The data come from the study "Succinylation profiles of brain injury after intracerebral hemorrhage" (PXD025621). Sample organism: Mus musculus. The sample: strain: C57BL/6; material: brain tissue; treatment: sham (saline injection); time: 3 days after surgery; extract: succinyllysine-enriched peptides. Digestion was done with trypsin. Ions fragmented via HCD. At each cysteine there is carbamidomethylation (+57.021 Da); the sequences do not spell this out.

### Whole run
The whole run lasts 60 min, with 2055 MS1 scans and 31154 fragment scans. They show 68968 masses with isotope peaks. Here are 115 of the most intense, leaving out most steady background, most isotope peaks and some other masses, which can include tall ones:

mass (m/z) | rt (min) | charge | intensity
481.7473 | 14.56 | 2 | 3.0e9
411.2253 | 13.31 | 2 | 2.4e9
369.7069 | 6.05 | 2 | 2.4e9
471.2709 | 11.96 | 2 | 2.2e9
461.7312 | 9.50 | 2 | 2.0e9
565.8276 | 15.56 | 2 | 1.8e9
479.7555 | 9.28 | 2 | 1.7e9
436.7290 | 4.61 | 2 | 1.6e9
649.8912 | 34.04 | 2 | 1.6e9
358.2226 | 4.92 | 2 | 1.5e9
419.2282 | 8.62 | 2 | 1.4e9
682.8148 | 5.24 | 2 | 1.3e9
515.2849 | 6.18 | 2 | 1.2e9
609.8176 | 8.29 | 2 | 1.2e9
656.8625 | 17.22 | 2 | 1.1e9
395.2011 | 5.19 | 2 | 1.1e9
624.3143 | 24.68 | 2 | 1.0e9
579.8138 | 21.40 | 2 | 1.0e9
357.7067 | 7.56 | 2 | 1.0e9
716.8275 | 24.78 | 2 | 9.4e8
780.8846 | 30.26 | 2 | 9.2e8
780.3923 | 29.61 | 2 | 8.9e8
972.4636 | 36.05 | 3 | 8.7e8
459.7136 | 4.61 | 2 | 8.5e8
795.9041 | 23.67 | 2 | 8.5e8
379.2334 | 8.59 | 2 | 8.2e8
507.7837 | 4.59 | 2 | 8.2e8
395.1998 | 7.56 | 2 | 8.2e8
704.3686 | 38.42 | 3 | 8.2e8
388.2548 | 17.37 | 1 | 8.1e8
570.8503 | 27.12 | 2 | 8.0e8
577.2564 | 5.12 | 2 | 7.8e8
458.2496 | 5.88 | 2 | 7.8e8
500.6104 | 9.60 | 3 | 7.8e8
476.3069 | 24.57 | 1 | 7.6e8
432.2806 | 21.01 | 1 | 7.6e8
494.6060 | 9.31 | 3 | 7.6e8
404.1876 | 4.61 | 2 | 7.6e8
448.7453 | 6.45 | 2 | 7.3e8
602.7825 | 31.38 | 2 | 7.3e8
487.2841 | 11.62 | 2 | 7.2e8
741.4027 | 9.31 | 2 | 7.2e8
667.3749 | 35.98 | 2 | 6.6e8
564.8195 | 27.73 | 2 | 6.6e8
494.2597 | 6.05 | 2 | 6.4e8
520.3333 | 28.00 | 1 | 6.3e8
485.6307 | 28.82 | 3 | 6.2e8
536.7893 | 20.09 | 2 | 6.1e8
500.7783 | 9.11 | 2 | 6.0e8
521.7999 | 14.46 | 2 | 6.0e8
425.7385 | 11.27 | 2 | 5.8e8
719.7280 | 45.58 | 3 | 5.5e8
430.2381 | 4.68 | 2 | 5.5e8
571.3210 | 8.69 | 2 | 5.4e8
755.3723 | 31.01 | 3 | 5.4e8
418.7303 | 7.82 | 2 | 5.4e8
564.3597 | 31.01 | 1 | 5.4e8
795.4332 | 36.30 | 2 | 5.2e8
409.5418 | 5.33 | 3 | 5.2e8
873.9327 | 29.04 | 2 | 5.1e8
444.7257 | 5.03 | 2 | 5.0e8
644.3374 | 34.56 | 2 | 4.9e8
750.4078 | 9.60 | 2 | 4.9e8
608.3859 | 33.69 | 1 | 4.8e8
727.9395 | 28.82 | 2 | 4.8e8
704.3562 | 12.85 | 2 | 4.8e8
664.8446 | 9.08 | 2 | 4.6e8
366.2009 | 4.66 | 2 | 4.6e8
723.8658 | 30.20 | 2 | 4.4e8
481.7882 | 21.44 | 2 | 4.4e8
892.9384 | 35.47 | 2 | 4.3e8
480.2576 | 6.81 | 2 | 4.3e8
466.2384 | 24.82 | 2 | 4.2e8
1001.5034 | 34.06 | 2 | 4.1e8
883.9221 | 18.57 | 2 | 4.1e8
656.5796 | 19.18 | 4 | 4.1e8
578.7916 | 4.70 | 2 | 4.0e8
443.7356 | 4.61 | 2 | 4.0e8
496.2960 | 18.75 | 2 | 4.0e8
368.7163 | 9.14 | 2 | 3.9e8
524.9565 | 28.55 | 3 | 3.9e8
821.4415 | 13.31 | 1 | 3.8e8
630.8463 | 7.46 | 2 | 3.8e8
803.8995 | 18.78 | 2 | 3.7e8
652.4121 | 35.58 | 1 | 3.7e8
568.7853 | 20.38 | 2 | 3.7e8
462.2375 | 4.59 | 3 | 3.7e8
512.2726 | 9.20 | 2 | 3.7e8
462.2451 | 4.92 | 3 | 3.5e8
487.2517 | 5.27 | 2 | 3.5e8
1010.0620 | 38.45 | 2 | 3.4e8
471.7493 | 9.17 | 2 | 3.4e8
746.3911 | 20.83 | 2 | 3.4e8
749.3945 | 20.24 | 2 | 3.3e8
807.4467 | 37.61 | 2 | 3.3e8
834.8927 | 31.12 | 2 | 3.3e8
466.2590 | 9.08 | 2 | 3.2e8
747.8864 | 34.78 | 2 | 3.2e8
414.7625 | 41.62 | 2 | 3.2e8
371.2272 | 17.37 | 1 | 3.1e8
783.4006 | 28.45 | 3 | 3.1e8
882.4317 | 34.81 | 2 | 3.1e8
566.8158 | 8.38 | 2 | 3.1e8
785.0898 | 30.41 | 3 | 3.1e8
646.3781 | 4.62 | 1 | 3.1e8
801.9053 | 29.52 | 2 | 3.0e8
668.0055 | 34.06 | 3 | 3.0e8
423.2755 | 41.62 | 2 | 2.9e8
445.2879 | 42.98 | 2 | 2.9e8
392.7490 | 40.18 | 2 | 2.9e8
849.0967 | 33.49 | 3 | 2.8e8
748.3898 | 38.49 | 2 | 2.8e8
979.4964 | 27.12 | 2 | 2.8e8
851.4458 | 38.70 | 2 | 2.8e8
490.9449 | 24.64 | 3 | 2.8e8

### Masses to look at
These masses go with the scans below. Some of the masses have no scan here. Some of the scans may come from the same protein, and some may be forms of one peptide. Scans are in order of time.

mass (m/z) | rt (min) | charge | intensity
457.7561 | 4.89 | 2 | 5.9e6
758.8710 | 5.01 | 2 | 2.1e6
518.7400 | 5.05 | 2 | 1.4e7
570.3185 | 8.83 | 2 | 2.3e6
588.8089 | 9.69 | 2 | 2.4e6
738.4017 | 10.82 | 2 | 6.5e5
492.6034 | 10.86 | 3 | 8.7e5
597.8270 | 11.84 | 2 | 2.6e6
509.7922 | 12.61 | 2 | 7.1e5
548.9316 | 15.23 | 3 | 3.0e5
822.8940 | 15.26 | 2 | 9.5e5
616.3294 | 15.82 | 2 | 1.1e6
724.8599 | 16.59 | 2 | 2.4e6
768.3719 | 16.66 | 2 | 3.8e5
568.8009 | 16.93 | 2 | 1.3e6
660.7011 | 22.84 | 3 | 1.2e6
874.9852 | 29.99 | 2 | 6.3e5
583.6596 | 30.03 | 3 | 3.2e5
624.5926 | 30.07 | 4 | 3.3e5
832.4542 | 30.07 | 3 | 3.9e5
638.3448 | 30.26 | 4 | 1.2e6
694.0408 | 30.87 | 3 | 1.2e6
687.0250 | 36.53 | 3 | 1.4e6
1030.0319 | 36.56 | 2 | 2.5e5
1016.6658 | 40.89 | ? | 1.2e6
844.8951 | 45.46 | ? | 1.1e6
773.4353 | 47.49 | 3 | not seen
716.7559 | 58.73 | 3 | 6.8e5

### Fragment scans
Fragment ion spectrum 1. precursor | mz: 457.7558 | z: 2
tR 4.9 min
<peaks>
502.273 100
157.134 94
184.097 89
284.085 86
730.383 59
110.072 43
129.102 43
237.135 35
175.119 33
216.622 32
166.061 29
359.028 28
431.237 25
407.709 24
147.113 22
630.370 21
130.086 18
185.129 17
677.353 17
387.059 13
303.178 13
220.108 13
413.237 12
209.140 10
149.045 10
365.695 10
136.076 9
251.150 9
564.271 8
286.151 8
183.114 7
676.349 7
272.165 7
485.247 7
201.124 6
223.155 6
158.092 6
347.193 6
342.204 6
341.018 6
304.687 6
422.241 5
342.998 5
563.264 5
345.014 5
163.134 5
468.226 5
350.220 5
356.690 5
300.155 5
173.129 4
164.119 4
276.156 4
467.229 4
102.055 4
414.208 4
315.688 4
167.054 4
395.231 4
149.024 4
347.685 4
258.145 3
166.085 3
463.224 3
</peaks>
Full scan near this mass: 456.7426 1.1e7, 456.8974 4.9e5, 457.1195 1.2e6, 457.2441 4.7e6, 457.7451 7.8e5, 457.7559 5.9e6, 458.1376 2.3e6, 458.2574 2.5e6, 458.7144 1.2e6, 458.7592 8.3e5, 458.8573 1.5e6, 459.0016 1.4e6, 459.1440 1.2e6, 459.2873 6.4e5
Peak identities: 175.12 (y1), 303.18 (y2), 431.24 (y3), 502.27 (y4), 730.38 (y5), 365.70 (y5++), 422.24 (y6++), 185.13 (b2), 413.24 (b3), 158.09 (y1-NH3), 286.15 (y2-NH3), 414.21 (y3-NH3), 485.25 (y4-NH3), 395.23 (b3-H2O), 157.13 (a2)
Proposed peptides:
- ALK(succ)AQQR: 99%
Source protein: Alpha-internexin (Ina, P46660)
Probably co-isolated: VHLTDAEK (2+), giving 147.11 (y1), 237.14 (b2), 276.16 (y2), 347.19 (y3), 350.22 (b3), 563.26 (y5), 676.35 (y6)

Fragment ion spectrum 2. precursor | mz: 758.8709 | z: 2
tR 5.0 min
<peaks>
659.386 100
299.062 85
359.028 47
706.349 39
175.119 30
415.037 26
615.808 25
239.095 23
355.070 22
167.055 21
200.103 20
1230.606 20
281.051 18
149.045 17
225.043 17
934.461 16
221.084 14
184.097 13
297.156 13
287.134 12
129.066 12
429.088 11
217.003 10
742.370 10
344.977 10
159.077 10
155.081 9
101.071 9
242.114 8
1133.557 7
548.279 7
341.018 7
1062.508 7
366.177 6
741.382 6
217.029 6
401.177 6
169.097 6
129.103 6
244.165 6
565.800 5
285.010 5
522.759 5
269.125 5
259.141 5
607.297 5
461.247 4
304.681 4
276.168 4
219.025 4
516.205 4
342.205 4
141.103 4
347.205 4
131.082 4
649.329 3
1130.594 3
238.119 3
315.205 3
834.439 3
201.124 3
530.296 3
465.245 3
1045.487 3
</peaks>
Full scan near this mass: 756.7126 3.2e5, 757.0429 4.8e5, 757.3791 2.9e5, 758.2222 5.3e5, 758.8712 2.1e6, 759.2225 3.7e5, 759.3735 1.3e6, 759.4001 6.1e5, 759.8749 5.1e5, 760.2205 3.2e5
Peak identities: 175.12 (y1), 276.17 (y2), 347.21 (y3), 461.25 (y4), 548.28 (y5), 649.33 (y6), 706.35 (y7), 934.46 (y8), 1133.56 (y10), 1230.61 (y11), 615.81 (y11++), 129.07 (b2), 200.10 (b3), 287.13 (b4), 259.14 (y2-NH3), 1045.49 (y9-NH3), 522.76 (y9-H2O++), 607.30 (y11-NH3++), 269.13 (b4-H2O), 366.18 (b5-H2O), 101.07 (a2), 297.16 (int(PAQ))
Proposed peptides:
- GAASPAQK(succ)GTSNATR: 99%
Source protein: Microtubule-associated protein tau (Mapt, P10637)

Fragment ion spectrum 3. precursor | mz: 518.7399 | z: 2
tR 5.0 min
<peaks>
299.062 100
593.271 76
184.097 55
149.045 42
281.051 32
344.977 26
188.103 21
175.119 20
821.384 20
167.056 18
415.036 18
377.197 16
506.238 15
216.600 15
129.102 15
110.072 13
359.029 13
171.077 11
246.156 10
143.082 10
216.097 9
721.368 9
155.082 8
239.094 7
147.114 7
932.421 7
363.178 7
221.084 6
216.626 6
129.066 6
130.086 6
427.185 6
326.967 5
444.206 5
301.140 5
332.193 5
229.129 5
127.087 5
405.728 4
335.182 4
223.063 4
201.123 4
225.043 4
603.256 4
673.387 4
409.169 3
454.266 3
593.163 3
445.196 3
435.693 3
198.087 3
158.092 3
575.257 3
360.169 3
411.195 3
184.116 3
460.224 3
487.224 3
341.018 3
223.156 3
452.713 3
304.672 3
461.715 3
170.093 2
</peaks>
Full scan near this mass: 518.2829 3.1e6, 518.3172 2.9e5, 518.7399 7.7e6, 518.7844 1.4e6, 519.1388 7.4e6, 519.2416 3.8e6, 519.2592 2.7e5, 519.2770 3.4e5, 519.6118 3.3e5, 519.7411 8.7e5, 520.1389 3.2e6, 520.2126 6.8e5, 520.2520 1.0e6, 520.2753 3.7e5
Peak identities: 175.12 (y1), 246.16 (y2), 377.20 (y3), 506.24 (y4), 593.27 (y5), 821.38 (y6), 411.20 (y6++), 461.72 (y7++), 216.10 (b2), 444.21 (b3), 158.09 (y1-NH3), 229.13 (y2-NH3), 360.17 (y3-NH3), 575.26 (y5-H2O), 452.71 (y7-H2O++), 198.09 (b2-H2O), 427.19 (b3-NH3), 188.10 (a2), 445.20 (int(K(succ)SE))
Proposed peptides:
- NTK(succ)SEMAR: 99%
Source protein: Alpha-internexin (Ina, P46660)

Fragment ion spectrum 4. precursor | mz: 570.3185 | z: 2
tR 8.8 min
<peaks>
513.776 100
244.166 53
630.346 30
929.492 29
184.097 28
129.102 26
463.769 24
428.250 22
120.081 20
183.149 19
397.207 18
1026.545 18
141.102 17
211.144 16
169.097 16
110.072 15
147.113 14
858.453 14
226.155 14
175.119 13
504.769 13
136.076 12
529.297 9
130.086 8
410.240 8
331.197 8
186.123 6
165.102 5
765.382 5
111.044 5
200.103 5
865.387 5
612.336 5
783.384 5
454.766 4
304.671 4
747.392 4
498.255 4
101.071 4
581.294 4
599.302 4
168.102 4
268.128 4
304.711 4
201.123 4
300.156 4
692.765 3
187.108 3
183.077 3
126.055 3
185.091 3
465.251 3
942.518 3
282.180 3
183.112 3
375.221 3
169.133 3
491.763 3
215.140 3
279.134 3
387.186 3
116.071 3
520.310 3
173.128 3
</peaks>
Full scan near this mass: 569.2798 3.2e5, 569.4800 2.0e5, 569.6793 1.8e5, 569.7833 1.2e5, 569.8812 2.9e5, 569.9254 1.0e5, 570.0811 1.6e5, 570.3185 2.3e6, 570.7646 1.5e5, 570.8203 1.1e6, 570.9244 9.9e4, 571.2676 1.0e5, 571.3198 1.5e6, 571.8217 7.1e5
Peak identities: 147.11 (y1), 244.17 (y2), 331.20 (y3), 428.25 (y4), 529.30 (y5), 630.35 (y6), 858.45 (y7), 929.49 (y8), 465.25 (y8++), 1026.55 (y9), 513.78 (y9++), 211.14 (b2), 282.18 (b3), 129.10 (y1-H2O), 130.09 (y1-NH3), 226.16 (y2-H2O), 410.24 (y4-H2O), 612.34 (y6-H2O), 504.77 (y9-H2O++), 183.15 (a2), 141.10 (int(PA-CO)), 169.10 (int(PA)), 185.09 (int(PS)), 300.16 (int(AK(succ))), 387.19 (int(TTPS)), 397.21 (int(PAK(succ))), 498.26 (int(PAK(succ)T)), 599.30 (int(PAK(succ)TT))
Proposed peptides:
- IPAK(succ)TTPSPK: 99%
Source protein: Microtubule-associated protein tau (Mapt, P10637)

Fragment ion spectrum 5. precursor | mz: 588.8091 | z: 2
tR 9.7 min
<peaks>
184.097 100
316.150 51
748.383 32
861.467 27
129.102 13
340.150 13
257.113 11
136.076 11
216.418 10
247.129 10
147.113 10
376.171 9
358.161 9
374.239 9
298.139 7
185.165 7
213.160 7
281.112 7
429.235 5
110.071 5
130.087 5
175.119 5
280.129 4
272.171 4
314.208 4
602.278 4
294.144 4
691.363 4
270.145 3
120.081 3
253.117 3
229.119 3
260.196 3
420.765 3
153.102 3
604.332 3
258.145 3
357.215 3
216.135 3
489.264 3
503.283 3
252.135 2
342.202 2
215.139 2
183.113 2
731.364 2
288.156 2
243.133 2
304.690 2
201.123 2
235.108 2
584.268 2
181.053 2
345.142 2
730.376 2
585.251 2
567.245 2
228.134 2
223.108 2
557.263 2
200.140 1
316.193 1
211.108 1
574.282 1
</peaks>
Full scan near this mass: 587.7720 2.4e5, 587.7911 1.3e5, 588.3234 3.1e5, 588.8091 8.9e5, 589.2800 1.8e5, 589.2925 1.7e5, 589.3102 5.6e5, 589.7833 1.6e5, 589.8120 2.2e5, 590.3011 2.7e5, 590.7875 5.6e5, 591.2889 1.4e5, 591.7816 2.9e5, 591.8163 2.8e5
Peak identities: 147.11 (y1), 260.20 (y2), 374.24 (y3), 503.28 (y4), 604.33 (y5), 691.36 (y6), 748.38 (y7), 861.47 (y8), 316.15 (b2), 429.24 (b3), 129.10 (y1-H2O), 130.09 (y1-NH3), 357.22 (y3-NH3), 730.38 (y7-H2O), 298.14 (b2-H2O), 288.16 (a2), 258.15 (int(IGS)), 345.14 (int(TEN))
Proposed peptides:
- SK(succ)IGSTENLK: 99%
Source protein: Microtubule-associated protein tau (Mapt, P10637)

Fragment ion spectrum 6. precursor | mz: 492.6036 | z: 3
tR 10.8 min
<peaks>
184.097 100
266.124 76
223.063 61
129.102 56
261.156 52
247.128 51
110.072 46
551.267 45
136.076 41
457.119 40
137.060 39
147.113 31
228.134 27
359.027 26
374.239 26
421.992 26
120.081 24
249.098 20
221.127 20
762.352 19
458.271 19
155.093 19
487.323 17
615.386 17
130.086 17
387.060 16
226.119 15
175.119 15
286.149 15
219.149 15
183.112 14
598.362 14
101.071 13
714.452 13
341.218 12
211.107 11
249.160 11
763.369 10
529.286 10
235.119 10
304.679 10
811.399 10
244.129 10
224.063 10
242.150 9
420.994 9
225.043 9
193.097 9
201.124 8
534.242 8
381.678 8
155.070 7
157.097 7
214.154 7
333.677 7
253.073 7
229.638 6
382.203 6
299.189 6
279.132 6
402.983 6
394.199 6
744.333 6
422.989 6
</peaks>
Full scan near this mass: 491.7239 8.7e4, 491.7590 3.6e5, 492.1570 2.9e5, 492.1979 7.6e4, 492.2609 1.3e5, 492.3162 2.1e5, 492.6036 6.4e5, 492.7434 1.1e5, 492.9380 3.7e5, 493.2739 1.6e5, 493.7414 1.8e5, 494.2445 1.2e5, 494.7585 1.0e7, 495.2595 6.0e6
Peak identities: 147.11 (y1), 261.16 (y2), 374.24 (y3), 487.32 (y4), 615.39 (y5), 714.45 (y6), 266.12 (b2), 534.24 (b6), 762.35 (b7), 381.68 (b7++), 129.10 (y1-H2O), 130.09 (y1-NH3), 244.13 (y2-NH3), 598.36 (y5-NH3), 249.10 (b2-NH3), 744.33 (b7-H2O), 341.22 (int(VQI)), 101.07 (immonium Q), 110.07 (immonium H)
Proposed peptides:
- HQPGGGK(succ)VQIINK: 99%
Source protein: Microtubule-associated protein tau (Mapt, P10637)

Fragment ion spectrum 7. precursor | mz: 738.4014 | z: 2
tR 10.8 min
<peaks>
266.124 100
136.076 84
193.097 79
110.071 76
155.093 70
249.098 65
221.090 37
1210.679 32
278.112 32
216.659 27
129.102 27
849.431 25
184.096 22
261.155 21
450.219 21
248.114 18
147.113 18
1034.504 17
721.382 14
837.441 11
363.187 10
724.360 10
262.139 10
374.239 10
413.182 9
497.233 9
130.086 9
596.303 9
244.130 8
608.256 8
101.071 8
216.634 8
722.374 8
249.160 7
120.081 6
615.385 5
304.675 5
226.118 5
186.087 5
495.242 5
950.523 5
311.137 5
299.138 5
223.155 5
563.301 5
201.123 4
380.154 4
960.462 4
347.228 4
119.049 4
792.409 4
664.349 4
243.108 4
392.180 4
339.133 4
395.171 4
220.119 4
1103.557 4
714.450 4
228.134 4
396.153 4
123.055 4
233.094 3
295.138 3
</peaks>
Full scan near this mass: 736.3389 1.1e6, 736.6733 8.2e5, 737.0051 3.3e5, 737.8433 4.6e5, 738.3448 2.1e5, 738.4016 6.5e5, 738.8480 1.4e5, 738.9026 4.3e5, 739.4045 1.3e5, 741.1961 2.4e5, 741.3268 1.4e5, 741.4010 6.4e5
Same neutral mass as scan 6, in a different charge state and at about the same time. Recurring here: scan 6's b2, y1, y2, y3, y5 and y6.
Peak identities: 147.11 (y1), 261.16 (y2), 374.24 (y3), 615.39 (y5), 714.45 (y6), 1210.68 (y11), 266.12 (b2), 495.24 (b9++), 129.10 (y1-H2O), 130.09 (y1-NH3), 244.13 (y2-NH3), 248.11 (b2-H2O), 249.10 (b2-NH3), 497.23 (int(PGGGK(succ))), 596.30 (int(PGGGK(succ)V)), 101.07 (immonium Q), 110.07 (immonium H)
Proposed peptides:
- HQPGGGK(succ)VQIINK: 99%
Source protein: Microtubule-associated protein tau (Mapt, P10637)

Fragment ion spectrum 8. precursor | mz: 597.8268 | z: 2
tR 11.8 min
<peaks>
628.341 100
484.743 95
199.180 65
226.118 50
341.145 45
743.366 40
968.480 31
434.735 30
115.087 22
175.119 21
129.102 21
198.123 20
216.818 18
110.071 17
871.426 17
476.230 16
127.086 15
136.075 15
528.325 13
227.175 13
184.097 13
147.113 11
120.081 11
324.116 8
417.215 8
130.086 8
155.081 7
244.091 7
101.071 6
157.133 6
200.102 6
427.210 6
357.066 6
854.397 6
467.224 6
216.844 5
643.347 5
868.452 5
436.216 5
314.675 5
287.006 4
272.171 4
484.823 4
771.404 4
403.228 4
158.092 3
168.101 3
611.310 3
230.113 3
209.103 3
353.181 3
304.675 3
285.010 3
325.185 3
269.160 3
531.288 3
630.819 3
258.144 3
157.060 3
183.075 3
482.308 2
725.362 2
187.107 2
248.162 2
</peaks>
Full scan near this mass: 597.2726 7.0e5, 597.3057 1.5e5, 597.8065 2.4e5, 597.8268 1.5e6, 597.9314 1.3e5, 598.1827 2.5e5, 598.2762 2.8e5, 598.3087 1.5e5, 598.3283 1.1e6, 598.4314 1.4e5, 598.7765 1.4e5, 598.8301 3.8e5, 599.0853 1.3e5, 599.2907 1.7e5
Peak identities: 175.12 (y1), 403.23 (y2), 531.29 (y3), 628.34 (y4), 314.68 (y4++), 743.37 (y5), 871.43 (y6), 436.22 (y6++), 968.48 (y7), 484.74 (y7++), 227.18 (b2), 158.09 (y1-NH3), 611.31 (y4-NH3), 725.36 (y5-H2O), 854.40 (y6-NH3), 427.21 (y6-H2O++), 476.23 (y7-NH3++), 199.18 (a2), 198.12 (int(PQ-CO)), 226.12 (int(PQ)), 244.09 (int(QD)), 341.15 (int(PQD)), 101.07 (immonium Q)
Proposed peptides:
- LLPQDPQK(succ)R: 99%
Source protein: Maleylacetoacetate isomerase (Gstz1, Q9WVL0)

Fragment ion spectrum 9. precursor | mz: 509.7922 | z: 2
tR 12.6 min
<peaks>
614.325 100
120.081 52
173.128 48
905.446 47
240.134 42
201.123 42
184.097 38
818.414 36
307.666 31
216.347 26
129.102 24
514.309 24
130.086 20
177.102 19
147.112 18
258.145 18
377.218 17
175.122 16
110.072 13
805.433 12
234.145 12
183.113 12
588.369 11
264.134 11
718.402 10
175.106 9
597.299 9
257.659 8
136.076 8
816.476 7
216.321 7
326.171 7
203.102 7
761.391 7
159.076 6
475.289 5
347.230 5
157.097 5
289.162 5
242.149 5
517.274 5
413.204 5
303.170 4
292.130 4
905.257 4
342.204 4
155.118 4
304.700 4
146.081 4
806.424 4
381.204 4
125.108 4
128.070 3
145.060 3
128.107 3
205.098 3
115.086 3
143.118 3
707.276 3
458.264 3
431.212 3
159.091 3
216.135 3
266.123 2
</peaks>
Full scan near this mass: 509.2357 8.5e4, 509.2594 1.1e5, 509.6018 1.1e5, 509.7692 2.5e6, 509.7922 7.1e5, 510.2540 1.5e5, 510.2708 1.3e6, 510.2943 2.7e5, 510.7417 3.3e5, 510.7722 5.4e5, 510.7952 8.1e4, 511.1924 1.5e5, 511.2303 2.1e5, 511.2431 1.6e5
Peak identities: 147.11 (y1), 234.15 (y2), 347.23 (y3), 475.29 (y4), 588.37 (y5), 816.48 (y6), 203.10 (b2), 431.21 (b3), 129.10 (y1-H2O), 130.09 (y1-NH3), 216.14 (y2-H2O), 458.26 (y4-NH3), 413.20 (b3-H2O), 175.11 (a2)
Proposed peptides:
- TTK(succ)LQLSK: 90%
Source protein: DnaJ homolog subfamily A member 2 (Dnaja2, Q9QYJ0)

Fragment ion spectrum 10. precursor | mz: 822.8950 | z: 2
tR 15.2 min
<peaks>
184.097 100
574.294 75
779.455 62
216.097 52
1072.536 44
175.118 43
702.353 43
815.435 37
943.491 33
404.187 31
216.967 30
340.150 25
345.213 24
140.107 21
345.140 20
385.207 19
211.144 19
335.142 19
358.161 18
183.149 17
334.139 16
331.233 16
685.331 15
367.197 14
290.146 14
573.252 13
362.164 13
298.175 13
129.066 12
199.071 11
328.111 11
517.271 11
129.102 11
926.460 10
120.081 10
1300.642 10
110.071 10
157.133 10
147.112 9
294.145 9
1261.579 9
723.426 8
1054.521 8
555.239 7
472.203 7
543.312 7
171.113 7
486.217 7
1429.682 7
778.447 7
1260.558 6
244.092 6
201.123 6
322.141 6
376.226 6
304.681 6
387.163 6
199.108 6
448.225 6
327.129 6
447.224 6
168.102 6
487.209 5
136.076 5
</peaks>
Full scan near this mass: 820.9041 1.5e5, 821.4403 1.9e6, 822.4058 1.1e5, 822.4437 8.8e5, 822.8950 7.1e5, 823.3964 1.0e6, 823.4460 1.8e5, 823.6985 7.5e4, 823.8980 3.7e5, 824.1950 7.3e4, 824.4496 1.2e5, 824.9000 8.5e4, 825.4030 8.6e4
Peak identities: 175.12 (y1), 290.15 (y2), 404.19 (y3), 517.27 (y4), 574.29 (y5), 702.35 (y6), 815.44 (y7), 943.49 (y8), 1072.54 (y9), 1300.64 (y10), 1429.68 (y11), 216.10 (b2), 345.14 (b3), 573.25 (b4), 387.16 (y3-NH3), 685.33 (y6-NH3), 926.46 (y8-NH3), 1054.52 (y9-H2O), 199.07 (b2-NH3), 327.13 (b3-H2O), 328.11 (b3-NH3), 555.24 (b4-H2O), 171.11 (int(GL)), 244.09 (int(NE)), 340.15 (int(EK(succ)-H2O)), 358.16 (int(EK(succ))), 472.20 (int(NEK(succ))), 486.22 (int(K(succ)EQ))
Proposed peptides:
- TNEK(succ)EQLQGLNDR: 99%
Source protein: Alpha-internexin (Ina, P46660)

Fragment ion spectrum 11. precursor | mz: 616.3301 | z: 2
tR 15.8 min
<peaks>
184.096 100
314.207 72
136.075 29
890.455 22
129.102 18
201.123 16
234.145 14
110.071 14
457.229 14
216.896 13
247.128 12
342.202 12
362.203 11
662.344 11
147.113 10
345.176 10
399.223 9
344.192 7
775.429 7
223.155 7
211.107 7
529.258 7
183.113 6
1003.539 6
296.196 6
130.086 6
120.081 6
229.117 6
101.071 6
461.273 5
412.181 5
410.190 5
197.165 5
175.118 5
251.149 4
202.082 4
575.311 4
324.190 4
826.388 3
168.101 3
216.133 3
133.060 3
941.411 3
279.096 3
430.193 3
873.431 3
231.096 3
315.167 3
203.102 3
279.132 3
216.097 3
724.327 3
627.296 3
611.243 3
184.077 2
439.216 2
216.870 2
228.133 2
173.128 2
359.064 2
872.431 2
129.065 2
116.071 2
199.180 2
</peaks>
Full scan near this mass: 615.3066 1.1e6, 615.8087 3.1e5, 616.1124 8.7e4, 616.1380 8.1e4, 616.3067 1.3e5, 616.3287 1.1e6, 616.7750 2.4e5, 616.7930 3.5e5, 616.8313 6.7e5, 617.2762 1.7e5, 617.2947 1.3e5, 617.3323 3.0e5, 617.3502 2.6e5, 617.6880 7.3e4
Peak identities: 147.11 (y1), 234.15 (y2), 362.20 (y3), 461.27 (y4), 575.31 (y5), 662.34 (y6), 775.43 (y7), 890.46 (y8), 1003.54 (y9), 342.20 (b2), 457.23 (b3), 129.10 (y1-H2O), 130.09 (y1-NH3), 216.13 (y2-H2O), 344.19 (y3-H2O), 345.18 (y3-NH3), 873.43 (y8-NH3), 324.19 (b2-H2O), 439.22 (b3-H2O), 201.12 (a1), 314.21 (a2), 202.08 (int(SN)), 216.10 (int(QS)), 228.13 (int(VQ)), 229.12 (int(LD)), 315.17 (int(LSN)), 430.19 (int(DLSN)), 101.07 (immonium Q)
Proposed peptides:
- K(succ)LDLSNVQSK: 99%
Source protein: Microtubule-associated protein tau (Mapt, P10637)

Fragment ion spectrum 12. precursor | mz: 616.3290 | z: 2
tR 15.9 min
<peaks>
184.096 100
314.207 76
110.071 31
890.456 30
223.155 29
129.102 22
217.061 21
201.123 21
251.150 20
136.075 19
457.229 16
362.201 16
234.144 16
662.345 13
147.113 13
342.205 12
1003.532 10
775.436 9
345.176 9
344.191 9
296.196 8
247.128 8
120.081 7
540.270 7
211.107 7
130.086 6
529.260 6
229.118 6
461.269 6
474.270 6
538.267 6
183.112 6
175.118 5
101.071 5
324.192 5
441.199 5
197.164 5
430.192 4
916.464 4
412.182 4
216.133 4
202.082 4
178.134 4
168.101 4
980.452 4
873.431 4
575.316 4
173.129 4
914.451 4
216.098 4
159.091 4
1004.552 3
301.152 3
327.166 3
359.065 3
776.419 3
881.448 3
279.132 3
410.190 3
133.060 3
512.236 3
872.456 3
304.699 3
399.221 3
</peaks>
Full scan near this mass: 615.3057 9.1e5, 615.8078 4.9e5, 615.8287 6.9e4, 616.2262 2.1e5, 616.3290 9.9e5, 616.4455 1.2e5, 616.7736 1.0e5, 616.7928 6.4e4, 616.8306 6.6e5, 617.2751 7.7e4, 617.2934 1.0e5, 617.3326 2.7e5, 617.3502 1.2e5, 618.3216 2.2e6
The same precursor as scan 11 and at about the same time. Recurring here: scan 11's y2, y3, y4, y5, y6, y7, y8 and y9.
Peak identities: 147.11 (y1), 234.14 (y2), 362.20 (y3), 461.27 (y4), 575.32 (y5), 662.35 (y6), 775.44 (y7), 890.46 (y8), 1003.53 (y9), 342.21 (b2), 457.23 (b3), 129.10 (y1-H2O), 130.09 (y1-NH3), 216.13 (y2-H2O), 344.19 (y3-H2O), 345.18 (y3-NH3), 872.46 (y8-H2O), 873.43 (y8-NH3), 324.19 (b2-H2O), 201.12 (a1), 314.21 (a2), 202.08 (int(SN)), 216.10 (int(QS)), 229.12 (int(LD)), 301.15 (int(SNV)), 430.19 (int(DLSN)), 101.07 (immonium Q)
Proposed peptides:
- K(succ)LDLSNVQSK: 99%
Source protein: Microtubule-associated protein tau (Mapt, P10637)

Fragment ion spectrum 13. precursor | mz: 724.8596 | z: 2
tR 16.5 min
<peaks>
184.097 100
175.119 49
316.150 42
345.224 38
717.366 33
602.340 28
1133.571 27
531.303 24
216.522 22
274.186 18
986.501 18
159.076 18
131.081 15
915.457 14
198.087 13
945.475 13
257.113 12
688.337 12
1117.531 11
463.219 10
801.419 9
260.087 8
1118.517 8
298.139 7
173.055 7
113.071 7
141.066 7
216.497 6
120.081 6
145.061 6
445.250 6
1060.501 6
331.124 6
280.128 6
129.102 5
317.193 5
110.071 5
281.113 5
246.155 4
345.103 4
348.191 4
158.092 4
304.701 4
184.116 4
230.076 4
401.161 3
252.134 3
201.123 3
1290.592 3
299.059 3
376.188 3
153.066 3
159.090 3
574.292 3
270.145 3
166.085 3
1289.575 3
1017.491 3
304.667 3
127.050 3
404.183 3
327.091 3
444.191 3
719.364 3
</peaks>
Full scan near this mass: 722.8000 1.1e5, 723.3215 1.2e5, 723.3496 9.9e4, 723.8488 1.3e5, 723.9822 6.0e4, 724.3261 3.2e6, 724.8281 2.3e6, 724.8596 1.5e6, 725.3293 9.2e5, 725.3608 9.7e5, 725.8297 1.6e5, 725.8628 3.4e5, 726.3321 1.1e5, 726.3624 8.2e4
Peak identities: 175.12 (y1), 246.16 (y2), 317.19 (y3), 445.25 (y4), 574.29 (y5), 688.34 (y6), 801.42 (y7), 915.46 (y8), 986.50 (y9), 1133.57 (y10), 316.15 (b2), 463.22 (b3), 158.09 (y1-NH3), 298.14 (b2-H2O), 120.08 (immonium F)
Proposed peptides:
- SK(succ)FANLNEQAAR: 99%
Source protein: Alpha-internexin (Ina, P46660)

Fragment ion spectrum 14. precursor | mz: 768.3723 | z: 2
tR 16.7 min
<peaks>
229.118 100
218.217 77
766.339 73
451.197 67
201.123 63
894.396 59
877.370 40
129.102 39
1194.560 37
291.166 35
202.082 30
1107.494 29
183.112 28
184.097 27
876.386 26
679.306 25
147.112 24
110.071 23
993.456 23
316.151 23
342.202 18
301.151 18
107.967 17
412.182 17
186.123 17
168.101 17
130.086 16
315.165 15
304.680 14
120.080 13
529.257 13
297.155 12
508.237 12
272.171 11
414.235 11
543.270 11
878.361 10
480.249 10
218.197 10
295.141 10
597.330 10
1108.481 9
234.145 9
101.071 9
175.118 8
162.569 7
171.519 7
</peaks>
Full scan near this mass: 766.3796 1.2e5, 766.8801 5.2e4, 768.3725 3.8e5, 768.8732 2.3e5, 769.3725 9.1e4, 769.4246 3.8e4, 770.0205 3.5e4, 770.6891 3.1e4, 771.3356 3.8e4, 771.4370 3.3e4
Peak identities: 147.11 (y1), 234.15 (y2), 291.17 (y3), 451.20 (y4), 679.31 (y5), 766.34 (y6), 894.40 (y7), 993.46 (y8), 1107.49 (y9), 229.12 (b2), 342.20 (b3), 543.27 (b5), 129.10 (y1-H2O), 130.09 (y1-NH3), 876.39 (y7-H2O), 877.37 (y7-NH3), 201.12 (a2), 202.08 (int(SN)), 297.16 (int(LSN-H2O)), 301.15 (int(SNV)), 315.17 (int(LSN)), 316.15 (int(SK(succ))), 414.24 (int(LSNV)), 101.07 (immonium Q)
Proposed peptides:
- LDLSNVQSK(succ)CGSK: 99%
Source protein: Microtubule-associated protein tau (Mapt, P10637)

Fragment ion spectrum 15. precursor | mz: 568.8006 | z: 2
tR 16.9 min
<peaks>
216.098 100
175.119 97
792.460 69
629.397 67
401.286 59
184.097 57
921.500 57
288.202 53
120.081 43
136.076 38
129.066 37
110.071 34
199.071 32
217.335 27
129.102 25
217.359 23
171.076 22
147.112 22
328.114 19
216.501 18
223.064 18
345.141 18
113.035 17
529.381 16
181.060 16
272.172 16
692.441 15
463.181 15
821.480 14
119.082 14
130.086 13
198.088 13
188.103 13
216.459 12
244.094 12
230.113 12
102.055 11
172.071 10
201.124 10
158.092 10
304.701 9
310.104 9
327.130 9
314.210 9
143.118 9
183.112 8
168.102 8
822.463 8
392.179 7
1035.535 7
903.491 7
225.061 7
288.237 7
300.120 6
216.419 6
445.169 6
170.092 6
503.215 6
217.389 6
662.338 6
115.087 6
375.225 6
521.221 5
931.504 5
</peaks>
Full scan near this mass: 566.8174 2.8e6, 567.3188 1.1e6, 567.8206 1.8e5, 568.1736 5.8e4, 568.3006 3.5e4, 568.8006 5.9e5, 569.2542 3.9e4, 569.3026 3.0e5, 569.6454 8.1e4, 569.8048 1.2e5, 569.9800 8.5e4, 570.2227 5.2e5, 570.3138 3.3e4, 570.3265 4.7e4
Peak identities: 175.12 (y1), 288.20 (y2), 401.29 (y3), 629.40 (y4), 792.46 (y5), 921.50 (y6), 1035.54 (y7), 216.10 (b2), 345.14 (b3), 158.09 (y1-NH3), 903.49 (y6-H2O), 198.09 (b2-H2O), 199.07 (b2-NH3), 327.13 (b3-H2O), 328.11 (b3-NH3), 188.10 (a2), 244.09 (int(NE)), 392.18 (int(YK(succ))), 503.22 (int(EYK(succ)-H2O)), 521.22 (int(EYK(succ))), 102.06 (immonium E), 136.08 (immonium Y)
Proposed peptides:
- TNEYK(succ)IIR: 99%
Source protein: Alpha-internexin (Ina, P46660)

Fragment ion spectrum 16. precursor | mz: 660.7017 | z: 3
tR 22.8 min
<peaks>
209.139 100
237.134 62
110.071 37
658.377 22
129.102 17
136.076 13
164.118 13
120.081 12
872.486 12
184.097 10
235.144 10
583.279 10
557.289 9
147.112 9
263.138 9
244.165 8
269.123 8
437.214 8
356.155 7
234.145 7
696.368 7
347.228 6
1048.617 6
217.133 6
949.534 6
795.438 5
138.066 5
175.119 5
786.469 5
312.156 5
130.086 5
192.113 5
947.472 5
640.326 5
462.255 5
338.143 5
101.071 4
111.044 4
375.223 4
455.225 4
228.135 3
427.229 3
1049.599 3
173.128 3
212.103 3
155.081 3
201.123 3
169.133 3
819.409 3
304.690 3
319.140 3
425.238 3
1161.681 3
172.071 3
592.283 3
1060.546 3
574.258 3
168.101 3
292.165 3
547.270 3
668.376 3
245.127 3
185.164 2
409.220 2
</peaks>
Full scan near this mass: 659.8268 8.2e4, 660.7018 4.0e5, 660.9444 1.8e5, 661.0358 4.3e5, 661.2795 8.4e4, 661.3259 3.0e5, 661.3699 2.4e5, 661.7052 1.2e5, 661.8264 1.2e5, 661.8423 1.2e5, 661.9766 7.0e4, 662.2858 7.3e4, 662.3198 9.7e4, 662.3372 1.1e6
Peak identities: 147.11 (y1), 234.15 (y2), 347.23 (y3), 462.26 (y4), 658.38 (y6), 786.47 (y7), 949.53 (y8), 1161.68 (y10), 872.49 (y17++), 237.13 (b2), 592.28 (b7), 819.41 (b9), 129.10 (y1-H2O), 130.09 (y1-NH3), 209.14 (a2), 155.08 (int(PG)), 172.07 (int(GGG)), 173.13 (int(LS-CO)), 201.12 (int(LS)), 212.10 (int(PGG)), 228.14 (int(VQ)), 235.14 (int(VY-CO)), 263.14 (int(VY)), 269.12 (int(PGGG)), 292.17 (int(YK)), 312.16 (int(PVD)), 356.16 (int(PGGGS)), 425.24 (int(PVDL)), 455.23 (int(PGGGSV)), 101.07 (immonium Q), 110.07 (immonium H), 136.08 (immonium Y)
Proposed peptides:
- HVPGGGSVQIVYKPVDLSK: 99%
Source protein: Microtubule-associated protein tau (Mapt, P10637)

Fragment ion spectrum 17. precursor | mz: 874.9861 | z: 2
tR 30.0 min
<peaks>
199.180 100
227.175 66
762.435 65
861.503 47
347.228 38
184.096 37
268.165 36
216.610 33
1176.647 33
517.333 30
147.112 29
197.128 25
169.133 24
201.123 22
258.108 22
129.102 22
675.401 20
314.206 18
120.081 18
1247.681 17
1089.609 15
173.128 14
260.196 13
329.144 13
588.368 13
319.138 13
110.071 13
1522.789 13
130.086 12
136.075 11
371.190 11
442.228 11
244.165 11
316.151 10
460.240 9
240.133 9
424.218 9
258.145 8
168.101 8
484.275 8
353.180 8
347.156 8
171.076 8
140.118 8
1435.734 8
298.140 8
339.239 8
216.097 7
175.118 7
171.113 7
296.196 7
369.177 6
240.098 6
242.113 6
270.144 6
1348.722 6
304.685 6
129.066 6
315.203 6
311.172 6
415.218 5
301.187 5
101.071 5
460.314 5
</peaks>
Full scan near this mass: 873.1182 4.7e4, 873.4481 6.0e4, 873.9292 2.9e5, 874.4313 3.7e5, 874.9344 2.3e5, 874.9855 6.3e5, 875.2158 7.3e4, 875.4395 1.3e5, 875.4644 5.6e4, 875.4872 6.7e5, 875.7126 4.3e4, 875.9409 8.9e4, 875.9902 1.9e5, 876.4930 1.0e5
Peak identities: 147.11 (y1), 260.20 (y2), 347.23 (y3), 460.31 (y4), 517.33 (y5), 588.37 (y6), 675.40 (y7), 762.44 (y8), 861.50 (y9), 1089.61 (y10), 1176.65 (y11), 1247.68 (y12), 1348.72 (y13), 1522.79 (y15), 227.18 (b2), 314.21 (b3), 129.10 (y1-H2O), 130.09 (y1-NH3), 296.20 (b3-H2O), 484.28 (b5-H2O), 199.18 (a2), 101.07 (int(AG-CO)), 129.07 (int(AG)), 171.11 (int(GL)), 173.13 (int(LS-CO)), 201.12 (int(LS)), 216.10 (int(SAG)), 240.13 (int(GLS-H2O)), 258.15 (int(GLS)), 298.14 (int(SK(succ)-H2O)), 316.15 (int(SK(succ))), 347.16 (int(SSTA)), 415.22 (int(SK(succ)V))
Proposed peptides:
- ILSSTASK(succ)VSSAGLSLK: 99%
Source protein: Alpha-internexin (Ina, P46660)

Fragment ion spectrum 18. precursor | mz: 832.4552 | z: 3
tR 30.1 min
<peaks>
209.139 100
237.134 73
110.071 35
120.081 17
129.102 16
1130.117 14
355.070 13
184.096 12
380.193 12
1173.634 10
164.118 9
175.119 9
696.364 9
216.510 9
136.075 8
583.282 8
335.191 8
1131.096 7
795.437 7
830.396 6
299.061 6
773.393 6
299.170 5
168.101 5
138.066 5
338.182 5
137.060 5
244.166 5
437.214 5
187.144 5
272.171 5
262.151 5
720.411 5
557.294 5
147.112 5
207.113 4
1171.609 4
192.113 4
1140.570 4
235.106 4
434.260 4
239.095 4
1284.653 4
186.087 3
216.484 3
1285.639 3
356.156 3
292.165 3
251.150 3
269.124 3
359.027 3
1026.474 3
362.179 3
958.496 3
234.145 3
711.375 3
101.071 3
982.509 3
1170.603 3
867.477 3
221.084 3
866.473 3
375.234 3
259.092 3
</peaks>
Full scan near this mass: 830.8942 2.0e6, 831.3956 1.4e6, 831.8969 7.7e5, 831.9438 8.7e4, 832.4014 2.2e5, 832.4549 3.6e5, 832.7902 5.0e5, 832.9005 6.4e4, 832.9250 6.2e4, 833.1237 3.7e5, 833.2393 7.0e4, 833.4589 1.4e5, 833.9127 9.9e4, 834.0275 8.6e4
Compared with scan 16, the neutral mass is about 515.26 Da heavier. Recurring here: scan 16's b2, y1 and y2. Shifted by that mass, divided by the ion's charge: scan 16's y6 to 1173.63 (y10 here), y17++ to 1130.12 (y21++ here).
Peak identities: 147.11 (y1), 234.15 (y2), 335.19 (y3), 168.10 (y3++), 434.26 (y4), 1173.63 (y10), 1130.12 (y21++), 237.13 (b2), 129.10 (y1-H2O), 209.14 (a2), 269.12 (int(PGGG)), 292.17 (int(YK)), 356.16 (int(PGGGS)), 101.07 (immonium Q), 110.07 (immonium H), 136.08 (immonium Y)
Proposed peptides:
- HVPGGGSVQIVYKPVDLSK(succ)VTSK: 85%
Source protein: Microtubule-associated protein tau (Mapt, P10637)

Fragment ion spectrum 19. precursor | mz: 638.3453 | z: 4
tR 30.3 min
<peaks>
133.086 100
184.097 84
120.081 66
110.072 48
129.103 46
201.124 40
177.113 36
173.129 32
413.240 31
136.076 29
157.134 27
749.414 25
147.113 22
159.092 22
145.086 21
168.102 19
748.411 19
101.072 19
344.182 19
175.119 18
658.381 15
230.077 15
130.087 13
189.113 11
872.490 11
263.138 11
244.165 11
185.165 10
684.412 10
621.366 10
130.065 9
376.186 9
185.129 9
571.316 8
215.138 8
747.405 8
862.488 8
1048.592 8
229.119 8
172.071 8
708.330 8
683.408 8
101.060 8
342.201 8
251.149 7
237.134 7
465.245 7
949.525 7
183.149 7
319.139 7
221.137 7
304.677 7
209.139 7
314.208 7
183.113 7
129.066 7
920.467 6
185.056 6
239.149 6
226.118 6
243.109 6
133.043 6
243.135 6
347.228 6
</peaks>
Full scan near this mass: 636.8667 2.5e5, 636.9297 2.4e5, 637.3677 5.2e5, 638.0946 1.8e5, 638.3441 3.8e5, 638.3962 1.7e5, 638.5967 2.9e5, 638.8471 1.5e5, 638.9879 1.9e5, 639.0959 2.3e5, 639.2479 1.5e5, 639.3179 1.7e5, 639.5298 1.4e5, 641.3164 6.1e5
Relative to scan 16, this peptide measures about 570.27 Da heavier. Recurring here: scan 16's y1, y3, y6, y8 and y17++.
Peak identities: 147.11 (y1), 347.23 (y3), 658.38 (y6), 949.53 (y8), 1048.59 (y9), 872.49 (y17++), 230.08 (b2), 708.33 (b5), 129.10 (y1-H2O), 130.09 (y1-NH3), 101.07 (immonium Q), 110.07 (immonium H), 136.08 (immonium Y)
Proposed peptides:
- DNIK(succ)HVPGGGSVQIVYKPVDLSK: 90%
Source protein: Microtubule-associated protein tau (Mapt, P10637)

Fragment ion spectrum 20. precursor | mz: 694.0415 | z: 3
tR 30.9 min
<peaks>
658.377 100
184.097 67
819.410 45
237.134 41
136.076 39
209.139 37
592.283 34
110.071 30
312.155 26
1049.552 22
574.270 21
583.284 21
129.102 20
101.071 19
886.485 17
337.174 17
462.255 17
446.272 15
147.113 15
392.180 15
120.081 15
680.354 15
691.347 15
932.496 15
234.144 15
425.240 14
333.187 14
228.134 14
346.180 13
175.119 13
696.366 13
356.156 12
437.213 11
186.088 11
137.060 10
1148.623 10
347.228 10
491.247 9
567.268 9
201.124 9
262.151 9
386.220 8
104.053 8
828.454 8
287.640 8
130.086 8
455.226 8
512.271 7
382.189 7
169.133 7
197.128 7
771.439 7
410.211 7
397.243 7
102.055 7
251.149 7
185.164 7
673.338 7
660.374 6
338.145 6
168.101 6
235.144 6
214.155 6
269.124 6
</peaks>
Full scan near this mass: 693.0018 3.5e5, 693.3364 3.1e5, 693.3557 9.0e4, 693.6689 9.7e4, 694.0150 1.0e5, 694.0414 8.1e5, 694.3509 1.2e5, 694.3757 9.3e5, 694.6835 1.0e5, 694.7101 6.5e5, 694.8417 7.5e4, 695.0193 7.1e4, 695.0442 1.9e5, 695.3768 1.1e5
Relative to scan 16, this peptide measures about 100.02 Da heavier. Recurring here: that scan's b2, b7, b9, y1, y2, y3, y4 and y6. Moved by the same mass: scan 16's y7 to 886.49, y8 to 1049.55.
Peak identities: 147.11 (y1), 234.14 (y2), 347.23 (y3), 462.26 (y4), 658.38 (y6), 886.49 (y7), 1049.55 (y8), 1148.62 (y9), 237.13 (b2), 592.28 (b7), 691.35 (b8), 346.18 (b8++), 819.41 (b9), 410.21 (b9++), 932.50 (b10), 129.10 (y1-H2O), 130.09 (y1-NH3), 574.27 (b7-H2O), 287.64 (b7-H2O++), 673.34 (b8-H2O), 337.17 (b8-H2O++), 209.14 (a2), 169.13 (int(VP-CO)), 197.13 (int(VP)), 201.12 (int(LS)), 228.13 (int(VQ)), 269.12 (int(PGGG)), 312.16 (int(PVD)), 356.16 (int(PGGGS)), 392.18 (int(YK(succ))), 425.24 (int(K(succ)PV)), 455.23 (int(PGGGSV)), 491.25 (int(VYK(succ))), 512.27 (int(PVDLS)), 101.07 (immonium Q), 110.07 (immonium H), 136.08 (immonium Y)
Proposed peptides:
- HVPGGGSVQIVYK(succ)PVDLSK: 99%
Source protein: Microtubule-associated protein tau (Mapt, P10637)

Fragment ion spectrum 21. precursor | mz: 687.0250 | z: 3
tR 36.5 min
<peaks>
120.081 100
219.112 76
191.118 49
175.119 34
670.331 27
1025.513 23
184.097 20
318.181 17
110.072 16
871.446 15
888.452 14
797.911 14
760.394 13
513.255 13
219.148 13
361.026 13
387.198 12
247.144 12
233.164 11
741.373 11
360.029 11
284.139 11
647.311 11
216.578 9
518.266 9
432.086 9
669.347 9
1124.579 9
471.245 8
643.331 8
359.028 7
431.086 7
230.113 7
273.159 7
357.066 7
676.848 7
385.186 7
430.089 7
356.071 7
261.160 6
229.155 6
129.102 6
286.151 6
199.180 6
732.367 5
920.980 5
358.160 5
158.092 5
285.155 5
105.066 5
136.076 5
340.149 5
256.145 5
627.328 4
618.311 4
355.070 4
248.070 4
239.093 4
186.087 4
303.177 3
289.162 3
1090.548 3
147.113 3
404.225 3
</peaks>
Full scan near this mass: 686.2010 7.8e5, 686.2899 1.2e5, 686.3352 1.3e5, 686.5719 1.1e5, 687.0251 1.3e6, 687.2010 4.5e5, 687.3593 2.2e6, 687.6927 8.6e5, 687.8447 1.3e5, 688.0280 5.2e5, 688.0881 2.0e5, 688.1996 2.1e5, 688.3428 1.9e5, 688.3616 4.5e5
Peak identities: 175.12 (y1), 289.16 (y2), 518.27 (y4), 647.31 (y5), 760.39 (y6), 888.45 (y7), 1025.51 (y8), 513.26 (y8++), 1124.58 (y9), 676.85 (y10++), 741.37 (y11++), 797.91 (y12++), 871.45 (y13++), 920.98 (y14++), 219.11 (b2), 318.18 (b3), 158.09 (y1-NH3), 732.37 (y11-H2O++), 191.12 (a2), 219.15 (int(VF-CO)), 230.11 (int(TQ)), 233.16 (int(FI-CO)), 247.14 (int(VF)), 261.16 (int(FI)), 340.15 (int(EK(succ)-H2O)), 358.16 (int(EK(succ))), 471.25 (int(IEK(succ))), 618.31 (int(FIEK(succ))), 110.07 (immonium H), 120.08 (immonium F)
Proposed peptides:
- FAVFIEK(succ)VHQLETQNR: 99%
Source protein: Alpha-internexin (Ina, P46660)

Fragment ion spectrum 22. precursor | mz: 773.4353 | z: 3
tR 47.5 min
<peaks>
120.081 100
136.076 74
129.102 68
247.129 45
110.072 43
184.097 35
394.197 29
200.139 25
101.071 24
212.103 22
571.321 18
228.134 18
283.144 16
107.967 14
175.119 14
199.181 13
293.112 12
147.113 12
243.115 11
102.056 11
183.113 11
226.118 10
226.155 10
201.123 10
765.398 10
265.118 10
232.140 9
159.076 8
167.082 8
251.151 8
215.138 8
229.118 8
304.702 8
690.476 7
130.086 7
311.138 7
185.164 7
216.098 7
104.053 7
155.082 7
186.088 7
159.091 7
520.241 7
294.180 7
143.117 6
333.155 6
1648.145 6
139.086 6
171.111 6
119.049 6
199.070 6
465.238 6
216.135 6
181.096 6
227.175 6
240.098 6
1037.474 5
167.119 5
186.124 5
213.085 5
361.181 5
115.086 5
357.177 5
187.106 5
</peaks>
Peak identities: no assignments
Proposed peptides: unknown

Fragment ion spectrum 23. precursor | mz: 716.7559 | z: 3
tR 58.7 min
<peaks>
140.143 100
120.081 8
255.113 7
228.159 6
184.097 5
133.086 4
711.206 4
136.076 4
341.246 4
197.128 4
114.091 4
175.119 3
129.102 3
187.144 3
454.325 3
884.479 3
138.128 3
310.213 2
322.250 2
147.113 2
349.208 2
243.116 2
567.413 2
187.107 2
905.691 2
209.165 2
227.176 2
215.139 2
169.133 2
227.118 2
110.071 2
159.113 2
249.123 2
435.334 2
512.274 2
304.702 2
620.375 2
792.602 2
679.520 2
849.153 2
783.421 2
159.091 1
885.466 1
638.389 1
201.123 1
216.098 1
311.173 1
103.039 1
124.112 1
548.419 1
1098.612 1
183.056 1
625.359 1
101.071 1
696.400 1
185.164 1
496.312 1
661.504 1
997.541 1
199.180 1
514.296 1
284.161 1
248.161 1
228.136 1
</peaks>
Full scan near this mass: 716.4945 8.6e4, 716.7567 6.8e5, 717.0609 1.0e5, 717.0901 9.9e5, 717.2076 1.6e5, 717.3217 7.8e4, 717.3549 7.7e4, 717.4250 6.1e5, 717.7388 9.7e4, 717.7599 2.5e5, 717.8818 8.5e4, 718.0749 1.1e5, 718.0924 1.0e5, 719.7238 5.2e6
Peak identities: 147.11 (y1), 248.16 (y2), 349.21 (y3), 512.27 (y4), 625.36 (y5), 696.40 (y6), 783.42 (y7), 884.48 (y8), 997.54 (y9), 1098.61 (y10), 187.11 (b2), 284.16 (b3), 496.31 (b5), 129.10 (y1-H2O), 159.11 (a2), 136.08 (immonium Y)
Proposed peptides:
- VSPVIINTIITITSALYTTK: 90%
Source protein: Intermembrane lipid transfer protein VPS13A (Vps13a, Q5H8C4)

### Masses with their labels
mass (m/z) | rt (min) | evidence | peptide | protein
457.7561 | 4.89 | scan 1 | ALK(succ)AQQR | Ina
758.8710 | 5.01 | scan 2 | GAASPAQK(succ)GTSNATR | Mapt
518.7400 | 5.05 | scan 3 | NTK(succ)SEMAR | Ina
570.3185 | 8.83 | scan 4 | IPAK(succ)TTPSPK | Mapt
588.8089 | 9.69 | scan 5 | SK(succ)IGSTENLK | Mapt
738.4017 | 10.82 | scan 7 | HQPGGGK(succ)VQIINK | Mapt
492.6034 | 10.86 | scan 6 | HQPGGGK(succ)VQIINK | Mapt
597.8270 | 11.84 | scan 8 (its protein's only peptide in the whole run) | LLPQDPQK(succ)R | Gstz1 (rests on one peptide)
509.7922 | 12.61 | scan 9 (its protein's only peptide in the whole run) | TTK(succ)LQLSK | Dnaja2 (rests on one peptide)
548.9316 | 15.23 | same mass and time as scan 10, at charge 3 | TNEK(succ)EQLQGLNDR | Ina
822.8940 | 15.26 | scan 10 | TNEK(succ)EQLQGLNDR | Ina
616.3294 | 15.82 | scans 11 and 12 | K(succ)LDLSNVQSK | Mapt
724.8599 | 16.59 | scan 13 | SK(succ)FANLNEQAAR | Ina
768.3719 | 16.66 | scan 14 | LDLSNVQSK(succ)CGSK | Mapt
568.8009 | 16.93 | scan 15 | TNEYK(succ)IIR | Ina
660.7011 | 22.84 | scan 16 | HVPGGGSVQIVYKPVDLSK | Mapt
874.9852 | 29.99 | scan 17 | ILSSTASK(succ)VSSAGLSLK | Ina
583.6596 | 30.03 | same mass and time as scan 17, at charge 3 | ILSSTASK(succ)VSSAGLSLK | Ina
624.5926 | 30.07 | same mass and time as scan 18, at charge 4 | HVPGGGSVQIVYKPVDLSK(succ)VTSK | Mapt
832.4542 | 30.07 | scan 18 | HVPGGGSVQIVYKPVDLSK(succ)VTSK | Mapt
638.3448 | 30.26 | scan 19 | DNIK(succ)HVPGGGSVQIVYKPVDLSK | Mapt
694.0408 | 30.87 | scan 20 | HVPGGGSVQIVYK(succ)PVDLSK | Mapt
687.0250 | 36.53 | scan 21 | FAVFIEK(succ)VHQLETQNR | Ina
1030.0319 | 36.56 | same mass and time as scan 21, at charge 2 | FAVFIEK(succ)VHQLETQNR | Ina
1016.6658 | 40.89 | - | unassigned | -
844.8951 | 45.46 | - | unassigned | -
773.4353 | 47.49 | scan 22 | unassigned | -
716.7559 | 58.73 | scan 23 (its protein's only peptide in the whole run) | VSPVIINTIITITSALYTTK | Vps13a (rests on one peptide)

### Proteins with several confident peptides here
- Scans 1, 3, 10, 13, 15, 17 and 21: 7 peptides of Alpha-internexin (Ina, P46660). These scans cover residues 84-120, 195-201, 289-300, 367-374 and 431-447 of its 501 residues.
- Scans 2, 4, 5, 6, 7, 11, 12, 14, 16, 18, 19 and 20: 9 peptides of Microtubule-associated protein tau (Mapt, P10637). These scans cover residues 448-472 and 550-613 of its 733 residues.